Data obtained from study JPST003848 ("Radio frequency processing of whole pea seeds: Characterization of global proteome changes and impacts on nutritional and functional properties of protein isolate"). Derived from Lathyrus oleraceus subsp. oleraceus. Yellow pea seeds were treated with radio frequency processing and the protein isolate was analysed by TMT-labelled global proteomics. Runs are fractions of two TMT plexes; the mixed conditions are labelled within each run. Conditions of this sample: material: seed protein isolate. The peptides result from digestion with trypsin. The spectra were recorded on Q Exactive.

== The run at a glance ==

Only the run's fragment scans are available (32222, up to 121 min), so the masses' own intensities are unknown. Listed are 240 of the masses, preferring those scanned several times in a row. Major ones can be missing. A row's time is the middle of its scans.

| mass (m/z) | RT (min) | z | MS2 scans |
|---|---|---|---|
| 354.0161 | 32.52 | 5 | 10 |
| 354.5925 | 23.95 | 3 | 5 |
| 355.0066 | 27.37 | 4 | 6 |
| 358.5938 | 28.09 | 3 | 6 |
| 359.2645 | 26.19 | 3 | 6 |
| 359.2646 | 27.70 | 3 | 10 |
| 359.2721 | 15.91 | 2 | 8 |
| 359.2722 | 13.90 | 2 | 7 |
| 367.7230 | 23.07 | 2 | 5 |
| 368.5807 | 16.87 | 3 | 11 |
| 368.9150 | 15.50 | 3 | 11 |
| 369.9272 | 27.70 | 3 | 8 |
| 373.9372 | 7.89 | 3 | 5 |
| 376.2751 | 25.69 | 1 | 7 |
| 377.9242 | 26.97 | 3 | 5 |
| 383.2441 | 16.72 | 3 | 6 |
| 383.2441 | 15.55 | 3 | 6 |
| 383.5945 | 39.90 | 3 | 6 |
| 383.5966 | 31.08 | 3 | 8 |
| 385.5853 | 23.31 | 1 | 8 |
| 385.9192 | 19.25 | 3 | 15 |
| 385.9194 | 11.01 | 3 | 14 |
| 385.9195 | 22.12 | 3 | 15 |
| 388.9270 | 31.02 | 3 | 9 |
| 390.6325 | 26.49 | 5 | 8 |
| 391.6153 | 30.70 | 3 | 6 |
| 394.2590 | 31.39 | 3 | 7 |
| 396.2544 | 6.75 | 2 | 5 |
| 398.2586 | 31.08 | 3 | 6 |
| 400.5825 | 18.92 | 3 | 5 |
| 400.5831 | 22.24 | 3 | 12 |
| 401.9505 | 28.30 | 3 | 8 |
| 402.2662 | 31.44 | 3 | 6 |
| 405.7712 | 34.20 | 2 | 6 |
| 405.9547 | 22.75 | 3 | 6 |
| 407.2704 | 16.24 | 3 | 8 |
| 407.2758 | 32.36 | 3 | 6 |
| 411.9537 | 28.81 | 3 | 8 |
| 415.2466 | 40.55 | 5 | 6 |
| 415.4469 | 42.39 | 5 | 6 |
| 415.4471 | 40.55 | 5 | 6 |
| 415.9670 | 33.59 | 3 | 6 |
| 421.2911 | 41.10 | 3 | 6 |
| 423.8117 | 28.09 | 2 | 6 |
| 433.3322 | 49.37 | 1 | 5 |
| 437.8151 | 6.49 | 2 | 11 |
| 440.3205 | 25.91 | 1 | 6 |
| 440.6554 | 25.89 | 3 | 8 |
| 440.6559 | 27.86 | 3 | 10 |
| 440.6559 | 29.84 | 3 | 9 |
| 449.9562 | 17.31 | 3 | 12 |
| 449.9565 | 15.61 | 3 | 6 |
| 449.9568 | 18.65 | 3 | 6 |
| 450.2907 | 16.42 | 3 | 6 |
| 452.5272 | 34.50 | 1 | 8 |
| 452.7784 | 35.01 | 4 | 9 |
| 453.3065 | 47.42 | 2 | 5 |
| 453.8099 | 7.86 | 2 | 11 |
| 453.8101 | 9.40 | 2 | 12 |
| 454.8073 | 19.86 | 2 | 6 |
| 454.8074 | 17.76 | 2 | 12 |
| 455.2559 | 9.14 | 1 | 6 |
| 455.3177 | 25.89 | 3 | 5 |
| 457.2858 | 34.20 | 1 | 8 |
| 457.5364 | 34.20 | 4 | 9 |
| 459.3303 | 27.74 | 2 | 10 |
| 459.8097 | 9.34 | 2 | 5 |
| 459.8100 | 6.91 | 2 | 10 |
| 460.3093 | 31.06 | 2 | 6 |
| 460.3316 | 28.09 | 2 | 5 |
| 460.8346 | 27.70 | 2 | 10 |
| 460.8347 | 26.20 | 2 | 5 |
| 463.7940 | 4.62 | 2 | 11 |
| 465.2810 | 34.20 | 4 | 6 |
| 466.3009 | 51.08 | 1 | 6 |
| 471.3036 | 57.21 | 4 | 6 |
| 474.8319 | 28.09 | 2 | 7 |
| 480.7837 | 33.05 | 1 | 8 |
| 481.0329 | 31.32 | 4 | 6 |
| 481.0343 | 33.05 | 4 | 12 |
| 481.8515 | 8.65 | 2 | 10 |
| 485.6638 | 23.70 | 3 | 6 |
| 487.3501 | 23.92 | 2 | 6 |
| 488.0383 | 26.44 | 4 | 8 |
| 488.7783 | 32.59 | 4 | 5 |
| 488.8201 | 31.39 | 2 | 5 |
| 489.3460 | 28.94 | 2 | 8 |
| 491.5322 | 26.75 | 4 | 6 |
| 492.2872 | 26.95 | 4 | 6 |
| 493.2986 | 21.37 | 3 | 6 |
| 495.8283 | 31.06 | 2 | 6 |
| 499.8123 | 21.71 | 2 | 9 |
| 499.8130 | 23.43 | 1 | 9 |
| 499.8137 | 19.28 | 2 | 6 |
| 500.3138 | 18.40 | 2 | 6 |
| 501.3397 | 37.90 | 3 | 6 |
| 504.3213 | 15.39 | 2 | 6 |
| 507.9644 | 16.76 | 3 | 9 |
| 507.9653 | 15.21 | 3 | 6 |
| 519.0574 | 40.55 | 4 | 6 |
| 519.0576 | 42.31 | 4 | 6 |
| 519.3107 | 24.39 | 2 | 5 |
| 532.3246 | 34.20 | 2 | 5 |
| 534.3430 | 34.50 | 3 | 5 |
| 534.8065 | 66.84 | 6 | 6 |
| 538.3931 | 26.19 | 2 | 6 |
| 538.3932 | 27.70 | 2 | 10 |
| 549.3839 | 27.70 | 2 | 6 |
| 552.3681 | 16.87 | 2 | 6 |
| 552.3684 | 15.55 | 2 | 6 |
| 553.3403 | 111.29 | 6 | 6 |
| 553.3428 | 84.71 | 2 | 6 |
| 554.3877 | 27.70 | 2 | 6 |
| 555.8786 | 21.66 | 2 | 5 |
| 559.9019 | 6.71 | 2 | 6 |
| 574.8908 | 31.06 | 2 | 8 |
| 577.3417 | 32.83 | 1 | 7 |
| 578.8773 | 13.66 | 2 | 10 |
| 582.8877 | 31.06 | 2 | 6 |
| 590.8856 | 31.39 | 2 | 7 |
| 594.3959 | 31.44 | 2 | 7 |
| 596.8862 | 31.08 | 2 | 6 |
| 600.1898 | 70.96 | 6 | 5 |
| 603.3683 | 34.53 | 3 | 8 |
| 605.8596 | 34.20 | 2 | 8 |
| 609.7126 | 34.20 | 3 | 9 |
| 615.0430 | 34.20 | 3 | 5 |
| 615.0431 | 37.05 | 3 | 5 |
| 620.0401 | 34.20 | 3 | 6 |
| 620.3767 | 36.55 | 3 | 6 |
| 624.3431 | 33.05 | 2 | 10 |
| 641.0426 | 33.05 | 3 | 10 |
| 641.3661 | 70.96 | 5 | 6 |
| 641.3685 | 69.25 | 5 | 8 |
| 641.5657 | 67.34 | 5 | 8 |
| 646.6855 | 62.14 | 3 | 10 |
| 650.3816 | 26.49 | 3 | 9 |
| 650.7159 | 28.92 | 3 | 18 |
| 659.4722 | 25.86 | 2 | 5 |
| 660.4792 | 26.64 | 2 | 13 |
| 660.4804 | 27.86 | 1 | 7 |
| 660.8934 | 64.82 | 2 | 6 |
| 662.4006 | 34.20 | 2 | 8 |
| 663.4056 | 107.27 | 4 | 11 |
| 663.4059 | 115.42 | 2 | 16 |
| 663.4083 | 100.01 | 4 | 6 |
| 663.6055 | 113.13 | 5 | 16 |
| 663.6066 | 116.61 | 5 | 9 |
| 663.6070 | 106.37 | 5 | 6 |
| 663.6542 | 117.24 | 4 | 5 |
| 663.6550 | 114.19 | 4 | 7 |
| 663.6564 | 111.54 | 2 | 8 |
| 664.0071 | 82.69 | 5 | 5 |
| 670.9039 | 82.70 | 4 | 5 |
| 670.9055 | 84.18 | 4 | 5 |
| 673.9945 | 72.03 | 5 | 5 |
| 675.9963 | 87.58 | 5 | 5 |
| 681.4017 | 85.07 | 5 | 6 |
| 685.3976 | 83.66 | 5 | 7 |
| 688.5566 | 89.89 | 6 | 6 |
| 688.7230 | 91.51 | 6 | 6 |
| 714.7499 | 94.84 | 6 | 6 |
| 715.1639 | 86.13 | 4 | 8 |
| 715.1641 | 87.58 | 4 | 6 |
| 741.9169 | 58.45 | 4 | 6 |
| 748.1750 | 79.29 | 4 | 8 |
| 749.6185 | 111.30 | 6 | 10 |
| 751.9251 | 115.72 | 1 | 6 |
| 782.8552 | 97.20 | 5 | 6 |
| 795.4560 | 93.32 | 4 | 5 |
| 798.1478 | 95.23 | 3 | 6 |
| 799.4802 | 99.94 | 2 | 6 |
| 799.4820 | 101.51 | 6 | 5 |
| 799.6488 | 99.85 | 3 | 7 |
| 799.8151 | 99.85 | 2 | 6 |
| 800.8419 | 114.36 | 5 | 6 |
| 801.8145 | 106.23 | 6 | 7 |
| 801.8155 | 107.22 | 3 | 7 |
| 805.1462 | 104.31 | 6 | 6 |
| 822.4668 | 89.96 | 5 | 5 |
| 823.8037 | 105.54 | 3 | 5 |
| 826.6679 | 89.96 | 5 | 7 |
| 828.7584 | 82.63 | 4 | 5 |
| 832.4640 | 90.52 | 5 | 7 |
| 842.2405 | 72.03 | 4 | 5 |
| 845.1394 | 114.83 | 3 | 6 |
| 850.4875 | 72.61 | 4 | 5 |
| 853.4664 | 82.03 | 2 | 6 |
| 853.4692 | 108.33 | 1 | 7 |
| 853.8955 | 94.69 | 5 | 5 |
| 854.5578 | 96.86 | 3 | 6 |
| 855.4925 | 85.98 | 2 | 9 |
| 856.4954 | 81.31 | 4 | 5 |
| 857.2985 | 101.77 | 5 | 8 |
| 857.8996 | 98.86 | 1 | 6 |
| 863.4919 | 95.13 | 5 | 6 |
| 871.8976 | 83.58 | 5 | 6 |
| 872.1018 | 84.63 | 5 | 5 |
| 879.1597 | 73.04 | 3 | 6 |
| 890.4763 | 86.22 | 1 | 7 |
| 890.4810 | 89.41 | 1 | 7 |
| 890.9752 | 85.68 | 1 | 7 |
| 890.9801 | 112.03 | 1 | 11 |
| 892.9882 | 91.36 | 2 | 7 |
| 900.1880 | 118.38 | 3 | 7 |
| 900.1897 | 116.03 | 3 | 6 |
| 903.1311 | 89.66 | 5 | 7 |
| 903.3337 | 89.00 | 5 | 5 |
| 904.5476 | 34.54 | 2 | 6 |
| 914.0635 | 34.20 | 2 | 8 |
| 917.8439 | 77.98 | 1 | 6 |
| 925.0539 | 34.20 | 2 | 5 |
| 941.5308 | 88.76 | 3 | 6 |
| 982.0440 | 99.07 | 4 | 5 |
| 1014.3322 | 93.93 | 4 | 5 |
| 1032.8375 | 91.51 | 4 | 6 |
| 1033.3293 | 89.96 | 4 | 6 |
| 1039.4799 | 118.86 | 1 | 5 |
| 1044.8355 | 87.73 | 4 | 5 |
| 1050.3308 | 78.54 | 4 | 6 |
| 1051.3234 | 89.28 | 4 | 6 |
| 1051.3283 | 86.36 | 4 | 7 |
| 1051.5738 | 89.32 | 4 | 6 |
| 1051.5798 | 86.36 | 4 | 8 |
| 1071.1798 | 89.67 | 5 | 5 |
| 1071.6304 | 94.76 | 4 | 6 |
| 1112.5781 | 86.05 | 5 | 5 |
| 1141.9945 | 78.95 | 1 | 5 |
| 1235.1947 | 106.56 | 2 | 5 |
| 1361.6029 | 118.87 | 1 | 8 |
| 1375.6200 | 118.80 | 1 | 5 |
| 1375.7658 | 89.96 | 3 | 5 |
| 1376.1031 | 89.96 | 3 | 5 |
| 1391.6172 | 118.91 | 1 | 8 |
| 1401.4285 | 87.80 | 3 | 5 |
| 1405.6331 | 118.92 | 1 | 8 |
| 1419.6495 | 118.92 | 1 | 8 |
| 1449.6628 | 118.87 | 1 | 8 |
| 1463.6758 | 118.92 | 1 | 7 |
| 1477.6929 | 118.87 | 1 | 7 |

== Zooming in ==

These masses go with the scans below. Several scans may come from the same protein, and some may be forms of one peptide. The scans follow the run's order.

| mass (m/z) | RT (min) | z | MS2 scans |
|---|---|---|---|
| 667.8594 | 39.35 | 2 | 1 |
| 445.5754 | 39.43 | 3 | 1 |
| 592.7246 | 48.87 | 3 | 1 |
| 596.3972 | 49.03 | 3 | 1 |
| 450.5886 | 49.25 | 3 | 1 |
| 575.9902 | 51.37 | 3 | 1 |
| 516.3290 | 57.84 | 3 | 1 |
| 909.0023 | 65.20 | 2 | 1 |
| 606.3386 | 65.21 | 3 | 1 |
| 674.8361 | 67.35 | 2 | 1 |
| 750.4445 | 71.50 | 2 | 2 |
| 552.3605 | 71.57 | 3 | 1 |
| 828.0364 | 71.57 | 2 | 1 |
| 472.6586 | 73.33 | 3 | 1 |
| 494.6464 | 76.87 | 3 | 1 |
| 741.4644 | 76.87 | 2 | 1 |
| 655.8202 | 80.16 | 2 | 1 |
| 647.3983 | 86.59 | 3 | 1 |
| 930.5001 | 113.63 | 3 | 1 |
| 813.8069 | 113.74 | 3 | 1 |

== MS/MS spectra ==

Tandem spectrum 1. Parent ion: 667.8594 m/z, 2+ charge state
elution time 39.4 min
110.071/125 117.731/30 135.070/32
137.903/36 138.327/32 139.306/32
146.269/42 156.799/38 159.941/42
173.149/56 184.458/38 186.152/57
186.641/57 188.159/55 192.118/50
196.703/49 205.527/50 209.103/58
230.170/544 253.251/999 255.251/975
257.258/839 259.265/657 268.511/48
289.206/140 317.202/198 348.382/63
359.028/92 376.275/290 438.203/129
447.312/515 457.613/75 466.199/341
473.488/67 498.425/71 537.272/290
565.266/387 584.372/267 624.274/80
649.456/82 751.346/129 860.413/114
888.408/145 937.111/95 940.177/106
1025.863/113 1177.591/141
Ions assigned:
110.071,imm. H
230.170,whole tag
289.206,a1
317.202,b1
376.275,y1
438.203,a2
447.312,y2
466.199,b2
537.272,a3
565.266,b3
584.372,y3
751.346,b4
860.413,a5
888.408,b5
Putative peptide: [+229.1629]-SC[+45.9877]VWHAK[+229.1629]
Estimated probability: 0.90

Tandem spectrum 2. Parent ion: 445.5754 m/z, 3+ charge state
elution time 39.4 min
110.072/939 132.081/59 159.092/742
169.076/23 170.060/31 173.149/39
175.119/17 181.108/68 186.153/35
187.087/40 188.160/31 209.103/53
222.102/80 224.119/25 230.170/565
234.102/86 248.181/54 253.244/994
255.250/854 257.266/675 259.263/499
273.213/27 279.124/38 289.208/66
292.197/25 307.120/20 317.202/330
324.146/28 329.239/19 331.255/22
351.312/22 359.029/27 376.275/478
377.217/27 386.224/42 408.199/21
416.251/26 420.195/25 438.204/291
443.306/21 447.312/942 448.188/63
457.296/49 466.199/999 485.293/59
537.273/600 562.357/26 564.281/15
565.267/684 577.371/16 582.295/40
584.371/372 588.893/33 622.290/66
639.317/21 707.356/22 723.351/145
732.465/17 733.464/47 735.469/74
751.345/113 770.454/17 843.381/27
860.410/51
The same neutral mass as scan 1, in a different charge state and at about the same time. Recurring here: that scan's b1, b2, b3, b4, y1, y2 and y3.
Ions assigned:
110.072,imm. H
159.092,imm. W
181.108,int(HA-CO)
209.103,int(HA)
230.170,whole tag
289.208,a1
317.202,b1
324.146,int(WH)
376.275,y1
377.217,y4-NH3++
438.204,a2
447.312,y2
448.188,b2-H2O
466.199,b2
537.273,a3
565.267,b3
584.371,y3
723.351,a4
751.345,b4
770.454,y4
Putative peptide: [+229.1629]-SC[+45.9877]VWHAK[+229.1629]
Estimated probability: 0.90

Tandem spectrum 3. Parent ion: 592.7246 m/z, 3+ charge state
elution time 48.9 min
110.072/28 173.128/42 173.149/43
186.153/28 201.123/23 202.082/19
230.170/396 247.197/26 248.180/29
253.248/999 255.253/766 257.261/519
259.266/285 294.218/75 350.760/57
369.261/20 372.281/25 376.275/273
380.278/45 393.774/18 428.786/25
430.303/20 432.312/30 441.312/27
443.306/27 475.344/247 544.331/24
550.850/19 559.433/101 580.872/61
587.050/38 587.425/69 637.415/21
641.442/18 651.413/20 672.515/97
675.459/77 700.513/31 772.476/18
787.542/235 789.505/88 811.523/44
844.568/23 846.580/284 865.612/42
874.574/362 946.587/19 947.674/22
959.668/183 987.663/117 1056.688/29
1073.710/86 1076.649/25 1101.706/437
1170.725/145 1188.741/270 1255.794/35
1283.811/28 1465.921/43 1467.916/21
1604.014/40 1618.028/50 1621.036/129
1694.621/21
Ions assigned:
230.170,whole tag
294.218,b1++
350.760,b2++
376.275,y1
428.786,b4-H2O++
475.344,y2
559.433,a1
587.050,precursor-NH3+++
587.425,b1
651.413,b8++
672.515,a2
675.459,y4
700.513,b2
772.476,y5-NH3
787.542,b3
789.505,y5
846.580,a4
874.574,b4
959.668,a5
987.663,b5
1073.710,a6
1076.649,y8
1101.706,b6
1170.725,b7-H2O
1188.741,b7
1283.811,b8-H2O
Putative peptide: (tmt)-K(tmt)ISSINSIVK(tmt)
Estimated probability: 0.99

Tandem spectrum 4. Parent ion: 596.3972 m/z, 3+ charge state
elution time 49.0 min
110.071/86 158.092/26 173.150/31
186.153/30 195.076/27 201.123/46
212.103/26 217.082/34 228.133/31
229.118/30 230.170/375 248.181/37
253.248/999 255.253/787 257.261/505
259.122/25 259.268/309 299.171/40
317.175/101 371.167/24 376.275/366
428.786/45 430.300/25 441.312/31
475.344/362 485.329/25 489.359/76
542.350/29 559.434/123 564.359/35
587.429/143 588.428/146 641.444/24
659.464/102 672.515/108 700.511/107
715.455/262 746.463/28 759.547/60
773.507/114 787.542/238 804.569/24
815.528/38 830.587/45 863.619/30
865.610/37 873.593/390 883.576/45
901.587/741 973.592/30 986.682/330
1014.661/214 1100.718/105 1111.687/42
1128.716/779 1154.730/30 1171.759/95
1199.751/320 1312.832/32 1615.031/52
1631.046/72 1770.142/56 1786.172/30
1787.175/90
Ions assigned:
201.123,int(IS)
228.133,int(NI)
230.170,whole tag
299.171,int(INA)
376.275,y1
475.344,y2
559.434,a1
587.429,b1
588.428,y3
659.464,y4
672.515,a2
700.511,b2
759.547,a3
773.507,y5
787.542,b3
873.593,a4
883.576,b4-H2O
901.587,b4
986.682,a5
1014.661,b5
1100.718,a6
1111.687,b6-NH3
1128.716,b6
1171.759,a7
1199.751,b7
1312.832,b8
1787.175,precursor
Putative peptide: (tmt)-K(tmt)ISNINAIVK(tmt)
Estimated probability: 0.99

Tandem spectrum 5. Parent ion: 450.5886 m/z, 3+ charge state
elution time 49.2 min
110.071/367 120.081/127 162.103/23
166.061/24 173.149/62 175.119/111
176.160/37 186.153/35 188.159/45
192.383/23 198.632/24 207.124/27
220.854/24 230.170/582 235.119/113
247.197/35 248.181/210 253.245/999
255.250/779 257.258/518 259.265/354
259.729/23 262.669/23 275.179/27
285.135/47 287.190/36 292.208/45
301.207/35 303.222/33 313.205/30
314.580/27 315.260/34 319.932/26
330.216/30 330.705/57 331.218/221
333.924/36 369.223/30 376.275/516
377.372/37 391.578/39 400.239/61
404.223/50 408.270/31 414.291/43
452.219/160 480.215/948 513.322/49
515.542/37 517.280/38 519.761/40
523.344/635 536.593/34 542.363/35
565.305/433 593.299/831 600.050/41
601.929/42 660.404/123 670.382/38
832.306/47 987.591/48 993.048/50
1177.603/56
Ions assigned:
110.071,imm. H
120.081,imm. F
207.124,int(PH-CO)
230.170,whole tag
235.119,int(PH)
285.135,int(HF)
303.222,a1
330.705,y3++
331.218,b1
376.275,y1
452.219,a2
480.215,b2
523.344,y2
565.305,a3
593.299,b3
660.404,y3
Putative peptide: [+229.1629]-TC[+45.9877]LPHFK[+229.1629]
Estimated probability: 0.90

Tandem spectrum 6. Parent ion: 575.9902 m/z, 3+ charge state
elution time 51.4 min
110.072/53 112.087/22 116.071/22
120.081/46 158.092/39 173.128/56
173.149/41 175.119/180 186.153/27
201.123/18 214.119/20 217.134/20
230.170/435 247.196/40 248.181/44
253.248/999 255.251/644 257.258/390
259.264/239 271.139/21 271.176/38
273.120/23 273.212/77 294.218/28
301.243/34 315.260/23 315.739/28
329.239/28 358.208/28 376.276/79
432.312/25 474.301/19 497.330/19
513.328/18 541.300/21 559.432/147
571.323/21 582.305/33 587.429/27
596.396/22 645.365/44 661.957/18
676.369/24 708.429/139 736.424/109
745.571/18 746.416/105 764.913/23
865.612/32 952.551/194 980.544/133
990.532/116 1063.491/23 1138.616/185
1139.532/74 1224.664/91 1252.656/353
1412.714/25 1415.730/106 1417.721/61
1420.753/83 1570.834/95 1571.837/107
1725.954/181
Ions assigned:
112.087,imm. R-NH3
120.081,imm. F
158.092,y1-NH3
175.119,y1
230.170,whole tag
271.139,int(GNV)
271.176,y2-NH3
273.120,int(TGN)
294.218,b1++
358.208,y3-NH3
474.301,y4
541.300,b5++
559.432,a1
571.323,y5-NH3
587.429,b1
645.365,y6
676.369,b8++
708.429,a2
736.424,b2
746.416,y7
952.551,a4
980.544,b4
990.532,y9
1138.616,b6
1139.532,y10
1224.664,a7
1252.656,b7
1420.753,b9-H2O
1725.954,precursor
Putative peptide: [+229.1629]-K[+229.1629]C[+45.9877]PFTGNVSIR
Estimated probability: 0.90

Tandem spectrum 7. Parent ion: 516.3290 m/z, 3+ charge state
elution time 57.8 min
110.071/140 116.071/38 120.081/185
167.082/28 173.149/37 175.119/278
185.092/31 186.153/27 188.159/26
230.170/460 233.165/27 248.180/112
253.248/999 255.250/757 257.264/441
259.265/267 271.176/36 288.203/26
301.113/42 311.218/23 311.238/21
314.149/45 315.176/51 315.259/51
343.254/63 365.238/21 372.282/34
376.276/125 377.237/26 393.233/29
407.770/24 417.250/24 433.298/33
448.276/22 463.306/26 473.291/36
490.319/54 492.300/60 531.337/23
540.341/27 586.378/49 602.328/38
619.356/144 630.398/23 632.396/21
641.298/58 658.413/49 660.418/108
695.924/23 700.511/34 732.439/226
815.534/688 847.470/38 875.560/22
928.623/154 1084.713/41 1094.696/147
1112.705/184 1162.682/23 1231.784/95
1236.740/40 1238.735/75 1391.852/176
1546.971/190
Ions assigned:
120.081,imm. F
175.119,y1
230.170,whole tag
271.176,y2-NH3
288.203,y2
315.259,a1
343.254,b1
586.378,int(K(tmt)DI)
602.328,y5-NH3
619.356,y5
700.511,b2
732.439,y6
815.534,b3
847.470,y7
928.623,b4
1084.713,a6
1094.696,b6-H2O
1112.705,b6
1546.971,precursor
Putative peptide: (tmt)-LK(tmt)DIPSFIR
Estimated probability: 0.98

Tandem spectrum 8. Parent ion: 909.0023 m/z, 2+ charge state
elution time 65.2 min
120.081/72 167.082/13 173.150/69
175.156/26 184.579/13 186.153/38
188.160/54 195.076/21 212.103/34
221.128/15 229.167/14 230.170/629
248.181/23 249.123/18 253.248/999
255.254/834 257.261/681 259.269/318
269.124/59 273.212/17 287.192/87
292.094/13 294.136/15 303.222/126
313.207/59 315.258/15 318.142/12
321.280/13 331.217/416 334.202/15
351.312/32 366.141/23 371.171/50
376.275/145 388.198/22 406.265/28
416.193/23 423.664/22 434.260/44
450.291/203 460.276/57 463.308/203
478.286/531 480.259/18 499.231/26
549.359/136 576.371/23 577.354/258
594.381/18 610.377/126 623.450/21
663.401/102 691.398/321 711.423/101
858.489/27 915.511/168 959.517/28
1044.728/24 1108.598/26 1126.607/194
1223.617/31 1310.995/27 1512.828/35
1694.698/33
Ions assigned:
120.081,imm. F
212.103,int(NP)
221.128,int(FT-CO)
230.170,whole tag
249.123,int(FT)
269.124,int(PNG)
303.222,a1
331.217,b1
376.275,y1
416.193,int(PNGF)
450.291,a2
460.276,b2-H2O
463.308,y2
478.286,b2
549.359,a3
577.354,b3
610.377,y3
663.401,a4
691.398,b4
711.423,y4
858.489,y5
915.511,y6
959.517,b7
1108.598,y8-H2O
1126.607,y8
1223.617,y9-NH3
Putative peptide: (tmt)-TFVNPNGFTFSK(tmt)
Estimated probability: 0.99

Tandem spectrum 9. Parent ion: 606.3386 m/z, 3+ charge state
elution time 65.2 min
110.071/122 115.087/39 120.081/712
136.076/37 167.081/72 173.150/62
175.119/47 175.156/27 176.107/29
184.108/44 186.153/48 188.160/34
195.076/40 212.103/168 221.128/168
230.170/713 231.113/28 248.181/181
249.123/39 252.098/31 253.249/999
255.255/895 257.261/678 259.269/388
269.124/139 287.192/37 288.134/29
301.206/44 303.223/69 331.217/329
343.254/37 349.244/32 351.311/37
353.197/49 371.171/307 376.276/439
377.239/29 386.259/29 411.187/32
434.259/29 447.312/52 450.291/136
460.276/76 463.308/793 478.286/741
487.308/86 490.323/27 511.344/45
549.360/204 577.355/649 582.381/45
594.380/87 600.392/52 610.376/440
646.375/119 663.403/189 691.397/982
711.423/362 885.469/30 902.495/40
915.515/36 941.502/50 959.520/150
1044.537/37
The same neutral mass as scan 8, in a different charge state and at about the same time. Recurring here: that scan's b3, b4, b7, y1, y2, y3, y4 and y6.
Ions assigned:
120.081,imm. F
184.108,int(NP-CO)
212.103,int(NP)
221.128,int(FT-CO)
230.170,whole tag
231.113,int(FT-H2O)
249.123,int(FT)
269.124,int(PNG)
303.223,a1
331.217,b1
376.276,y1
450.291,a2
460.276,b2-H2O
463.308,y2
478.286,b2
549.360,a3
577.355,b3
610.376,y3
663.403,a4
691.397,b4
711.423,y4
885.469,b6-NH3
902.495,b6
915.515,y6
941.502,b7-H2O
959.520,b7
Putative peptide: (tmt)-TFVNPNGFTFSK(tmt)
Estimated probability: 0.99

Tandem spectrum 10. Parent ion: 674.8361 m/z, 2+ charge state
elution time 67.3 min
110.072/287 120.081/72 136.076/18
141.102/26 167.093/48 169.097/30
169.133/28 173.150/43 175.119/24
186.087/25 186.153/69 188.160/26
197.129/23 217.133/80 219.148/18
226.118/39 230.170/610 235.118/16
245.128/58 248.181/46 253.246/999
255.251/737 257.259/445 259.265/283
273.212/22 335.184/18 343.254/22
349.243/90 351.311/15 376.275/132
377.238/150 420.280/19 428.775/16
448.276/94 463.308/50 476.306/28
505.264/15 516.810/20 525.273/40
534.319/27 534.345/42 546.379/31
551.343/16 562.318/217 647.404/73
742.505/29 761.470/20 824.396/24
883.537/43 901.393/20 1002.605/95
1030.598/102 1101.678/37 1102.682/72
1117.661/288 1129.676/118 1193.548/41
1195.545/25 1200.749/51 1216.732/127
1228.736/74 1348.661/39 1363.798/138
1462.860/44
Ions assigned:
120.081,imm. F
230.170,whole tag
349.243,a1
376.275,y1
377.238,b1
420.280,a2
448.276,b2
525.273,y2
534.319,a3
562.318,b3
824.396,b5
901.393,y5
1348.661,precursor
Putative peptide: [+229.1629]-FANIC[+45.9877]C[+45.9877]K[+229.1629]
Estimated probability: 0.90
Likely co-fragmented peptide: (tmt)-LRPGVMFVVPAGHPFVNIASK(tmt) (4+), giving y2 463.308, y3 534.345, y5 761.470, b6 883.537, b8 1129.676, b9 1228.736

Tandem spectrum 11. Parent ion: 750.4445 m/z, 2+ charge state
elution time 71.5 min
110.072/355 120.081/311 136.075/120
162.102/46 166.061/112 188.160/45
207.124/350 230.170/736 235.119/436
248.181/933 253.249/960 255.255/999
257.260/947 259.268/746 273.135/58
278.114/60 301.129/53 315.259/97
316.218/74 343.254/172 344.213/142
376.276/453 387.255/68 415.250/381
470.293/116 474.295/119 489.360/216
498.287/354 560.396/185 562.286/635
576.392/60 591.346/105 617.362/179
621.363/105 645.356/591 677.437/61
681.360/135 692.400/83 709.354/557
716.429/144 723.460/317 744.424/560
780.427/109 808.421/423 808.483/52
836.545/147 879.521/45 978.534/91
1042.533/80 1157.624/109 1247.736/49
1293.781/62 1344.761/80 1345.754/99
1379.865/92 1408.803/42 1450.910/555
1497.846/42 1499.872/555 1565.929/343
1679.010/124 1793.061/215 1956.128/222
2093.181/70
Ions assigned:
120.081,imm. F
230.170,whole tag
315.259,a1
343.254,b1
376.276,y1
474.295,b2
489.360,y2
576.392,y3
621.363,b3
677.437,y4
692.400,b4
808.483,y5
879.521,y6
1157.624,y8
1499.872,precursor
Putative peptide: (tmt)-IMFAMTSIK(tmt)
Estimated probability: 0.90

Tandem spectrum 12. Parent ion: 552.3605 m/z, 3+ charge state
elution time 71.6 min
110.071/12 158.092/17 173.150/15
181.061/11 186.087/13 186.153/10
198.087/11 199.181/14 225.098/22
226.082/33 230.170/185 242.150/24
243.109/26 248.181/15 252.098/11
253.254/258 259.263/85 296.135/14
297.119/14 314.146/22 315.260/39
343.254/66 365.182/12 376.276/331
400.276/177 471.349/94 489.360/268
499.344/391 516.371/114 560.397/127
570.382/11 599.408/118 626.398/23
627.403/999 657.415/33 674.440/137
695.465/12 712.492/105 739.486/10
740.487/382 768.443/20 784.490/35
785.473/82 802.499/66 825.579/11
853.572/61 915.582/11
Ions assigned:
158.092,int(NA-CO)
186.087,int(NA)
230.170,whole tag
242.150,int(QI)
243.109,int(QN)
314.146,int(QNA)
315.260,a1
343.254,b1
376.276,y1
400.276,b2
471.349,a3
489.360,y2
499.344,b3
560.397,y3
599.408,a4
627.403,b4
657.415,y4-NH3
674.440,y4
712.492,a5
740.487,b5
785.473,y5-NH3
802.499,y5
825.579,a6
853.572,b6
915.582,y6
Putative peptide: (tmt)-IGVQIIQNALK(tmt)
Estimated probability: 0.99

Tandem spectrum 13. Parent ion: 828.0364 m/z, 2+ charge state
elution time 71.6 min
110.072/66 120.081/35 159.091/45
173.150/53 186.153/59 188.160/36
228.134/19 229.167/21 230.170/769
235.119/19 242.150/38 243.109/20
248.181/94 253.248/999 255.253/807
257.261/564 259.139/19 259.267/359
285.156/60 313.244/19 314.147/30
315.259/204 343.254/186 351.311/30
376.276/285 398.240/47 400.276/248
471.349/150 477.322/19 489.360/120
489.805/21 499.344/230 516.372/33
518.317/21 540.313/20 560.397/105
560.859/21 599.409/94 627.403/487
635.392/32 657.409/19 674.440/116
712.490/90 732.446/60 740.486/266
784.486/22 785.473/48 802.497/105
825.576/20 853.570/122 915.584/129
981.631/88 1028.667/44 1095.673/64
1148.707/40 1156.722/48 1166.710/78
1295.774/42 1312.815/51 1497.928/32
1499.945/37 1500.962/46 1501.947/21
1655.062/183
Same neutral mass as scan 12, at another charge and at about the same time. Shared peaks include scan 12's b5, b6, y1, y2, y3, y4, y5 and y6.
Ions assigned:
230.170,whole tag
285.156,int(GVQ)
314.147,int(QNA)
315.259,a1
343.254,b1
376.276,y1
398.240,int(GVQI)
400.276,b2
471.349,a3
489.360,y2
499.344,b3
560.397,y3
599.409,a4
627.403,b4
657.409,y4-NH3
674.440,y4
712.490,a5
740.486,b5
785.473,y5-NH3
802.497,y5
825.576,a6
853.570,b6
915.584,y6
981.631,b7
1028.667,y7
1095.673,b8
1148.707,b9-H2O
1156.722,y8
1166.710,b9
1312.815,y10
1655.062,precursor
Putative peptide: (tmt)-IGVQIIQNALK(tmt)
Estimated probability: 0.99

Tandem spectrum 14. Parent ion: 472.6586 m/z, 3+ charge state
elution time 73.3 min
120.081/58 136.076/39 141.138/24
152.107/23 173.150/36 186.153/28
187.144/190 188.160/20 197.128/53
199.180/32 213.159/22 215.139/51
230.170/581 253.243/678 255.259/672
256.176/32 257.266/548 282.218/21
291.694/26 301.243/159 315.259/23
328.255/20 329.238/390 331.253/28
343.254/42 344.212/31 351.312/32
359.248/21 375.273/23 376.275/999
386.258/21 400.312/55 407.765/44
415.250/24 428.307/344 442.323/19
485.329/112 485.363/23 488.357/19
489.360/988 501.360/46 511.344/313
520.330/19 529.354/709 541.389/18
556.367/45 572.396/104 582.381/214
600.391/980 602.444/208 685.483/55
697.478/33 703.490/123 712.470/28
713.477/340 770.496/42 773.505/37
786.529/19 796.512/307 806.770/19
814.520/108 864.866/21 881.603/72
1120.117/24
Ions assigned:
187.144,int(LT-CO)
197.128,int(LT-H2O)
215.139,int(LT)
230.170,whole tag
301.243,a1
329.238,b1
359.248,y1-NH3
376.275,y1
400.312,a2
428.307,b2
489.360,y2
501.360,a3
511.344,b3-H2O
529.354,b3
572.396,a4
582.381,b4-H2O
600.391,b4
602.444,y3
685.483,y4-H2O
703.490,y4
713.477,b5
786.529,a6
796.512,b6-H2O
814.520,b6
Putative peptide: (tmt)-VVTALTLLK(tmt)
Estimated probability: 0.99

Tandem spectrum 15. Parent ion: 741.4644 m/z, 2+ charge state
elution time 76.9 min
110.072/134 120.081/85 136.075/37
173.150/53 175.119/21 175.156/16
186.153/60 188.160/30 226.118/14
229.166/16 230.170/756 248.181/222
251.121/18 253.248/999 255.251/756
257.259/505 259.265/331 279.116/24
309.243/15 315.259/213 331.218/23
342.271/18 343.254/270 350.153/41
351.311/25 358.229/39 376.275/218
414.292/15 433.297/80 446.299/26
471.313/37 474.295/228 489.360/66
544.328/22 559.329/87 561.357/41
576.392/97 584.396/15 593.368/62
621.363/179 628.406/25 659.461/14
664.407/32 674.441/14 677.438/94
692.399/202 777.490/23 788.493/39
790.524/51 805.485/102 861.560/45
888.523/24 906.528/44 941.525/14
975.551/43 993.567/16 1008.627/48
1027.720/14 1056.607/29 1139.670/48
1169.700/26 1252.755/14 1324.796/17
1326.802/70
Ions assigned:
120.081,imm. F
230.170,whole tag
315.259,a1
343.254,b1
350.153,int(MFA)
376.275,y1
446.299,a2
474.295,b2
489.360,y2
576.392,y3
593.368,a3
621.363,b3
664.407,a4
677.438,y4
692.399,b4
777.490,a5
790.524,y5
805.485,b5
861.560,y6
888.523,b6-H2O
906.528,b6
975.551,b7-H2O
993.567,b7
1008.627,y7
1139.670,y8
Putative peptide: (tmt)-IMFALTSIK(tmt)
Estimated probability: 0.99

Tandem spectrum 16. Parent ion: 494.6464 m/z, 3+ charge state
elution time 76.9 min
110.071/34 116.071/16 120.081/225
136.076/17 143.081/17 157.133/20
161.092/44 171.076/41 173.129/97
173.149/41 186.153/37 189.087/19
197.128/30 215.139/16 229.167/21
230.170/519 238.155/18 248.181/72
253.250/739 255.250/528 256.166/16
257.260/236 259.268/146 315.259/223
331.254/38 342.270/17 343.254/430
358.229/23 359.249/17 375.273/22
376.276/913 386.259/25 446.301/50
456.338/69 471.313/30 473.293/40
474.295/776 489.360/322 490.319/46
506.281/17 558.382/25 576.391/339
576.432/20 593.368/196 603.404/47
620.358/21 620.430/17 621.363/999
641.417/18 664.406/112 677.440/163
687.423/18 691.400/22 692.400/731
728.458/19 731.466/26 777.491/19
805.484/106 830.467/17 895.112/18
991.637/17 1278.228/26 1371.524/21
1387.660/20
Same neutral mass as scan 15, at another charge and at about the same time. The peaks in common include scan 15's b2, b3, b4, b5, y1, y2, y3 and y4.
Ions assigned:
120.081,imm. F
161.092,int(TS-CO)
171.076,int(TS-H2O)
189.087,int(TS)
197.128,int(LT-H2O)
215.139,int(LT)
230.170,whole tag
315.259,a1
343.254,b1
359.249,y1-NH3
376.276,y1
446.301,a2
474.295,b2
489.360,y2
558.382,y3-H2O
576.391,y3
593.368,a3
621.363,b3
664.406,a4
677.440,y4
692.400,b4
777.491,a5
805.484,b5
Putative peptide: (tmt)-IMFALTSIK(tmt)
Estimated probability: 0.99

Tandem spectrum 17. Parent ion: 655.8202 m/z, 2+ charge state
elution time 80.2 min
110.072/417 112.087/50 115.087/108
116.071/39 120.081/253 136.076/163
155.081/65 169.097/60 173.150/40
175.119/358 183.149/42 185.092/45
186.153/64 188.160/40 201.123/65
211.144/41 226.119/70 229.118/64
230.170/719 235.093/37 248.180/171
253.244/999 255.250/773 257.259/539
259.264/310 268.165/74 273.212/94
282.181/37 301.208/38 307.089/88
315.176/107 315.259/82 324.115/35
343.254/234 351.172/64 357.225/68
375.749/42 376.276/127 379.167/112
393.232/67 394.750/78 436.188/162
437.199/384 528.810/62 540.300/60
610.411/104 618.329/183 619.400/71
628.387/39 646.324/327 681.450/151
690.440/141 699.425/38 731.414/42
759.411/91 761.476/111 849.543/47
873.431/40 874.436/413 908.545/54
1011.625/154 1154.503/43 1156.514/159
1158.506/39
Ions assigned:
112.087,imm. R-NH3
175.119,y1
230.170,whole tag
268.165,int(GPL)
307.089,y2-NH3
324.115,y2
351.172,a1
379.167,b1
436.188,b2
437.199,y3
618.329,a4
646.324,b4
731.414,a5
759.411,b5
874.436,b6
Putative peptide: [+229.1629]-C[+45.9877]GPLIDLC[+45.9877]R
Estimated probability: 0.90

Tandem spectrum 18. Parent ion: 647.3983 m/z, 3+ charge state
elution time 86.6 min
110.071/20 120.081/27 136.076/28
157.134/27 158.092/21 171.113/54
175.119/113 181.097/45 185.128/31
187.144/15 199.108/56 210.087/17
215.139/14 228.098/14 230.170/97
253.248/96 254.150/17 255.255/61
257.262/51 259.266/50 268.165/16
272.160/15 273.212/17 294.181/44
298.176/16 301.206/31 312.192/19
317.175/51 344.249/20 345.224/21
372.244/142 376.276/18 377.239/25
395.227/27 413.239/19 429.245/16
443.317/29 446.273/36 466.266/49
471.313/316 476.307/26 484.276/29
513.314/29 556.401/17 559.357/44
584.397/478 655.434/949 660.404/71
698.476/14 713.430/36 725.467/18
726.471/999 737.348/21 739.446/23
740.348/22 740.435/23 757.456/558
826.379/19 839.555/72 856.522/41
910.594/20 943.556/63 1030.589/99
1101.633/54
Ions assigned:
157.134,int(IA-CO)
158.092,y1-NH3
171.113,int(AV)
175.119,y1
181.097,int(PT-H2O)
185.128,int(IA)
187.144,int(TL-CO)
199.108,int(PT)
215.139,int(TL)
230.170,whole tag
254.150,int(IAS-H2O)
272.160,int(IAS)
273.212,a1
294.181,int(PTL-H2O)
298.176,int(VPT)
301.206,b1
312.192,int(PTL)
344.249,a2
345.224,y3
372.244,b2
413.239,int(PTLT)
429.245,y4-NH3
443.317,a3
446.273,y4
471.313,b3
484.276,int(PTLTA)
556.401,a4
559.357,y5
584.397,b4
655.434,b5
660.404,y6
698.476,a6
726.471,b6
739.446,y7-H2O
740.435,y7-NH3
757.456,y7
839.555,b7
856.522,y8
910.594,b8
943.556,y9
1030.589,y10
1101.633,y11
Putative peptide: (tmt)-AAVIAAIASSVPTLTAVR
Estimated probability: 0.99

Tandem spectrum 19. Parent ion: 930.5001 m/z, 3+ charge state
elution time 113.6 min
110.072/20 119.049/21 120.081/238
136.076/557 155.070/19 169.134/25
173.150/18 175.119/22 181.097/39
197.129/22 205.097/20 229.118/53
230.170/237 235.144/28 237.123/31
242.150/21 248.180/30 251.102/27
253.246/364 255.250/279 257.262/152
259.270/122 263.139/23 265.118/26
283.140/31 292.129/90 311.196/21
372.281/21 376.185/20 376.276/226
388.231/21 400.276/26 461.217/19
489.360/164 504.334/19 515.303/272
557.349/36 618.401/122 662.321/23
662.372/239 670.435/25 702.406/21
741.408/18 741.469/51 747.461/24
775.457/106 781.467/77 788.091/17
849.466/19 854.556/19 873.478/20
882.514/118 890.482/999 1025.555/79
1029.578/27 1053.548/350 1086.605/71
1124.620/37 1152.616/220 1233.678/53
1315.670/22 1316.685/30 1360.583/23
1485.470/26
Ions assigned:
120.081,imm. F
136.076,imm. Y
205.097,int(FG)
229.118,int(LD)
230.170,whole tag
235.144,int(YV-CO)
237.123,int(TY-CO)
242.150,int(QI)
263.139,int(YV)
265.118,int(TY)
292.129,int(YQ)
372.281,a2
376.185,int(LDF)
376.276,y1
400.276,b2
489.360,y2
515.303,b3
618.401,y3
662.372,b4
747.461,a5
775.457,b5
781.467,y4
882.514,y5
890.482,b6
1025.555,a7
1029.578,y6
1053.548,b7
1086.605,y7
1124.620,a8
1152.616,b8
1233.678,y8
1315.670,b9
1316.685,b9 13C
Putative peptide: (tmt)-GLDFIDYVYQIFGFTYELK(tmt)
Estimated probability: 0.99

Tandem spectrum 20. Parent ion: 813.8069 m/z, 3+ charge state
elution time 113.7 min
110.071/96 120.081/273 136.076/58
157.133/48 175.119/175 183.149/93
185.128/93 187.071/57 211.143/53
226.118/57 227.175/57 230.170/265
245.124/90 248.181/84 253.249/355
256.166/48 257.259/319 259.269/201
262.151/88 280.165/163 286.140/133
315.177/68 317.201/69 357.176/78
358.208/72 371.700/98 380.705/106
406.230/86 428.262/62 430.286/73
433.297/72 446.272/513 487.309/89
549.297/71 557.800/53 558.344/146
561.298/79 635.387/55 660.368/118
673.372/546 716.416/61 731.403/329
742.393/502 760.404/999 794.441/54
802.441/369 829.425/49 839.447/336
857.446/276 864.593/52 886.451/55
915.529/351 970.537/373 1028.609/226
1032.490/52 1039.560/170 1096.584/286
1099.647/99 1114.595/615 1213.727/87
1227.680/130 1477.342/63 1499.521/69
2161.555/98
Ions assigned:
157.133,int(IA-CO)
175.119,y1
183.149,int(PI-CO)
185.128,int(IA)
187.071,int(AD)
211.143,int(PI)
227.175,int(LI)
230.170,whole tag
245.124,y2-NH3
256.166,int(LAA)
262.151,y2
286.140,int(AVD)
317.201,b1
357.176,int(LGAD)
358.208,y3-NH3
428.262,y4-H2O
430.286,b2
446.272,y4
487.309,b3
558.344,b4
561.298,y5
660.368,y6
673.372,b5
731.403,y7
742.393,b6-H2O
760.404,b6
802.441,y8
839.447,b7-H2O
915.529,y9
970.537,b8
1028.609,y10
1039.560,b9-H2O
1096.584,b10-H2O
1099.647,y11
1114.595,b10
1227.680,b11
Putative peptide: (tmt)-SLGADSPISGLIALLAAVDALSR
Estimated probability: 0.99

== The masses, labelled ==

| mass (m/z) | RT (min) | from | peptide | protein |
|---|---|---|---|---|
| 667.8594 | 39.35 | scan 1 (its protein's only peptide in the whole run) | [+229.1629]-SC[+45.9877]VWHAK[+229.1629] | Ran-binding protein 1 c (A0A9D4WEG6) (rests on one peptide) |
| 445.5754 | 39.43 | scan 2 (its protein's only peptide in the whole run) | [+229.1629]-SC[+45.9877]VWHAK[+229.1629] | Ran-binding protein 1 c (A0A9D4WEG6) (rests on one peptide) |
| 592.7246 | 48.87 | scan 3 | (tmt)-K(tmt)ISSINSIVK(tmt) | a variant or close relative of Chaperonin CPN60-2, mitochondrial (A0A9D5ABC0) |
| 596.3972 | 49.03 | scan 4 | (tmt)-K(tmt)ISNINAIVK(tmt) | Chaperonin CPN60-2, mitochondrial (A0A9D5ABC0) |
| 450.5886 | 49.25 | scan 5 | [+229.1629]-TC[+45.9877]LPHFK[+229.1629] | Glycosyltransferase (A0A9D4YEH6) |
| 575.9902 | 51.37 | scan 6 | [+229.1629]-K[+229.1629]C[+45.9877]PFTGNVSIR | Small ribosomal subunit protein uS17 (A0A9D4X9J8) |
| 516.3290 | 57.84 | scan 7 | (tmt)-LK(tmt)DIPSFIR | Glycosyltransferase (A0A9D4YEH6) |
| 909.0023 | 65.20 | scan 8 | (tmt)-TFVNPNGFTFSK(tmt) | Proteasome subunit beta (A0A9D5B5E5) |
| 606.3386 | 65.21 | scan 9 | (tmt)-TFVNPNGFTFSK(tmt) | Proteasome subunit beta (A0A9D5B5E5) |
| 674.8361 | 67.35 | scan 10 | [+229.1629]-FANIC[+45.9877]C[+45.9877]K[+229.1629] | Ribosomal 40S subunit protein S18A (A0A9D4WC46) |
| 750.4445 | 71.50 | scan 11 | (tmt)-IMFAMTSIK(tmt) | Ribosomal 40S subunit protein S18A (A0A9D4WC46) |
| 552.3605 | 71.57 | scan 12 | (tmt)-IGVQIIQNALK(tmt) | Chaperonin CPN60-2, mitochondrial (A0A9D5ABC0) |
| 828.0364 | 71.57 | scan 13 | (tmt)-IGVQIIQNALK(tmt) | Chaperonin CPN60-2, mitochondrial (A0A9D5ABC0) |
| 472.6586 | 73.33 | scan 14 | (tmt)-VVTALTLLK(tmt) | Proteasome subunit beta (A0A9D5B5E5) |
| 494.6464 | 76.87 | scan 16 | (tmt)-IMFALTSIK(tmt) | a variant or close relative of Ribosomal 40S subunit protein S18A (A0A9D4WC46) |
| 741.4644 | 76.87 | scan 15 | (tmt)-IMFALTSIK(tmt) | a variant or close relative of Ribosomal 40S subunit protein S18A (A0A9D4WC46) |
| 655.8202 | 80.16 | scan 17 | [+229.1629]-C[+45.9877]GPLIDLC[+45.9877]R | threonine--tRNA ligase (A0A9D5B665) |
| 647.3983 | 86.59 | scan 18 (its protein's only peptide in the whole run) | (tmt)-AAVIAAIASSVPTLTAVR | Early nodulin-93 (A0A9D4W4H6) (rests on one peptide) |
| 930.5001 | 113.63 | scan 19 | (tmt)-GLDFIDYVYQIFGFTYELK(tmt) | threonine--tRNA ligase (A0A9D5B665) |
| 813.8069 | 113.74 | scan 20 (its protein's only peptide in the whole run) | (tmt)-SLGADSPISGLIALLAAVDALSR | Nicastrin (A0A9D4WT59) (rests on one peptide) |

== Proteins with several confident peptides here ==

- Scans 3, 4, 12 and 13: 3 peptides of Chaperonin CPN60-2, mitochondrial (KIW84_064624, A0A9D5ABC0) or of its close relatives.
- Scans 5 and 7: 2 peptides of Glycosyltransferase (KIW84_022239, A0A9D4YEH6). These scans cover residues 136-142 and 234-242 of its 517 residues.
- Scans 8, 9 and 14: 2 peptides of Proteasome subunit beta (KIW84_035184, A0A9D5B5E5). These scans cover residues 114-122 and 234-245 of its 271 residues.
- Scans 10, 11, 15 and 16: 3 peptides of Ribosomal 40S subunit protein S18A (KIW84_065144, A0A9D4WC46) or of its close relatives.
- Scans 17 and 19: 2 peptides of threonine--tRNA ligase (KIW84_023212, A0A9D5B665). These scans cover residues 247-255 and 472-490 of its 708 residues.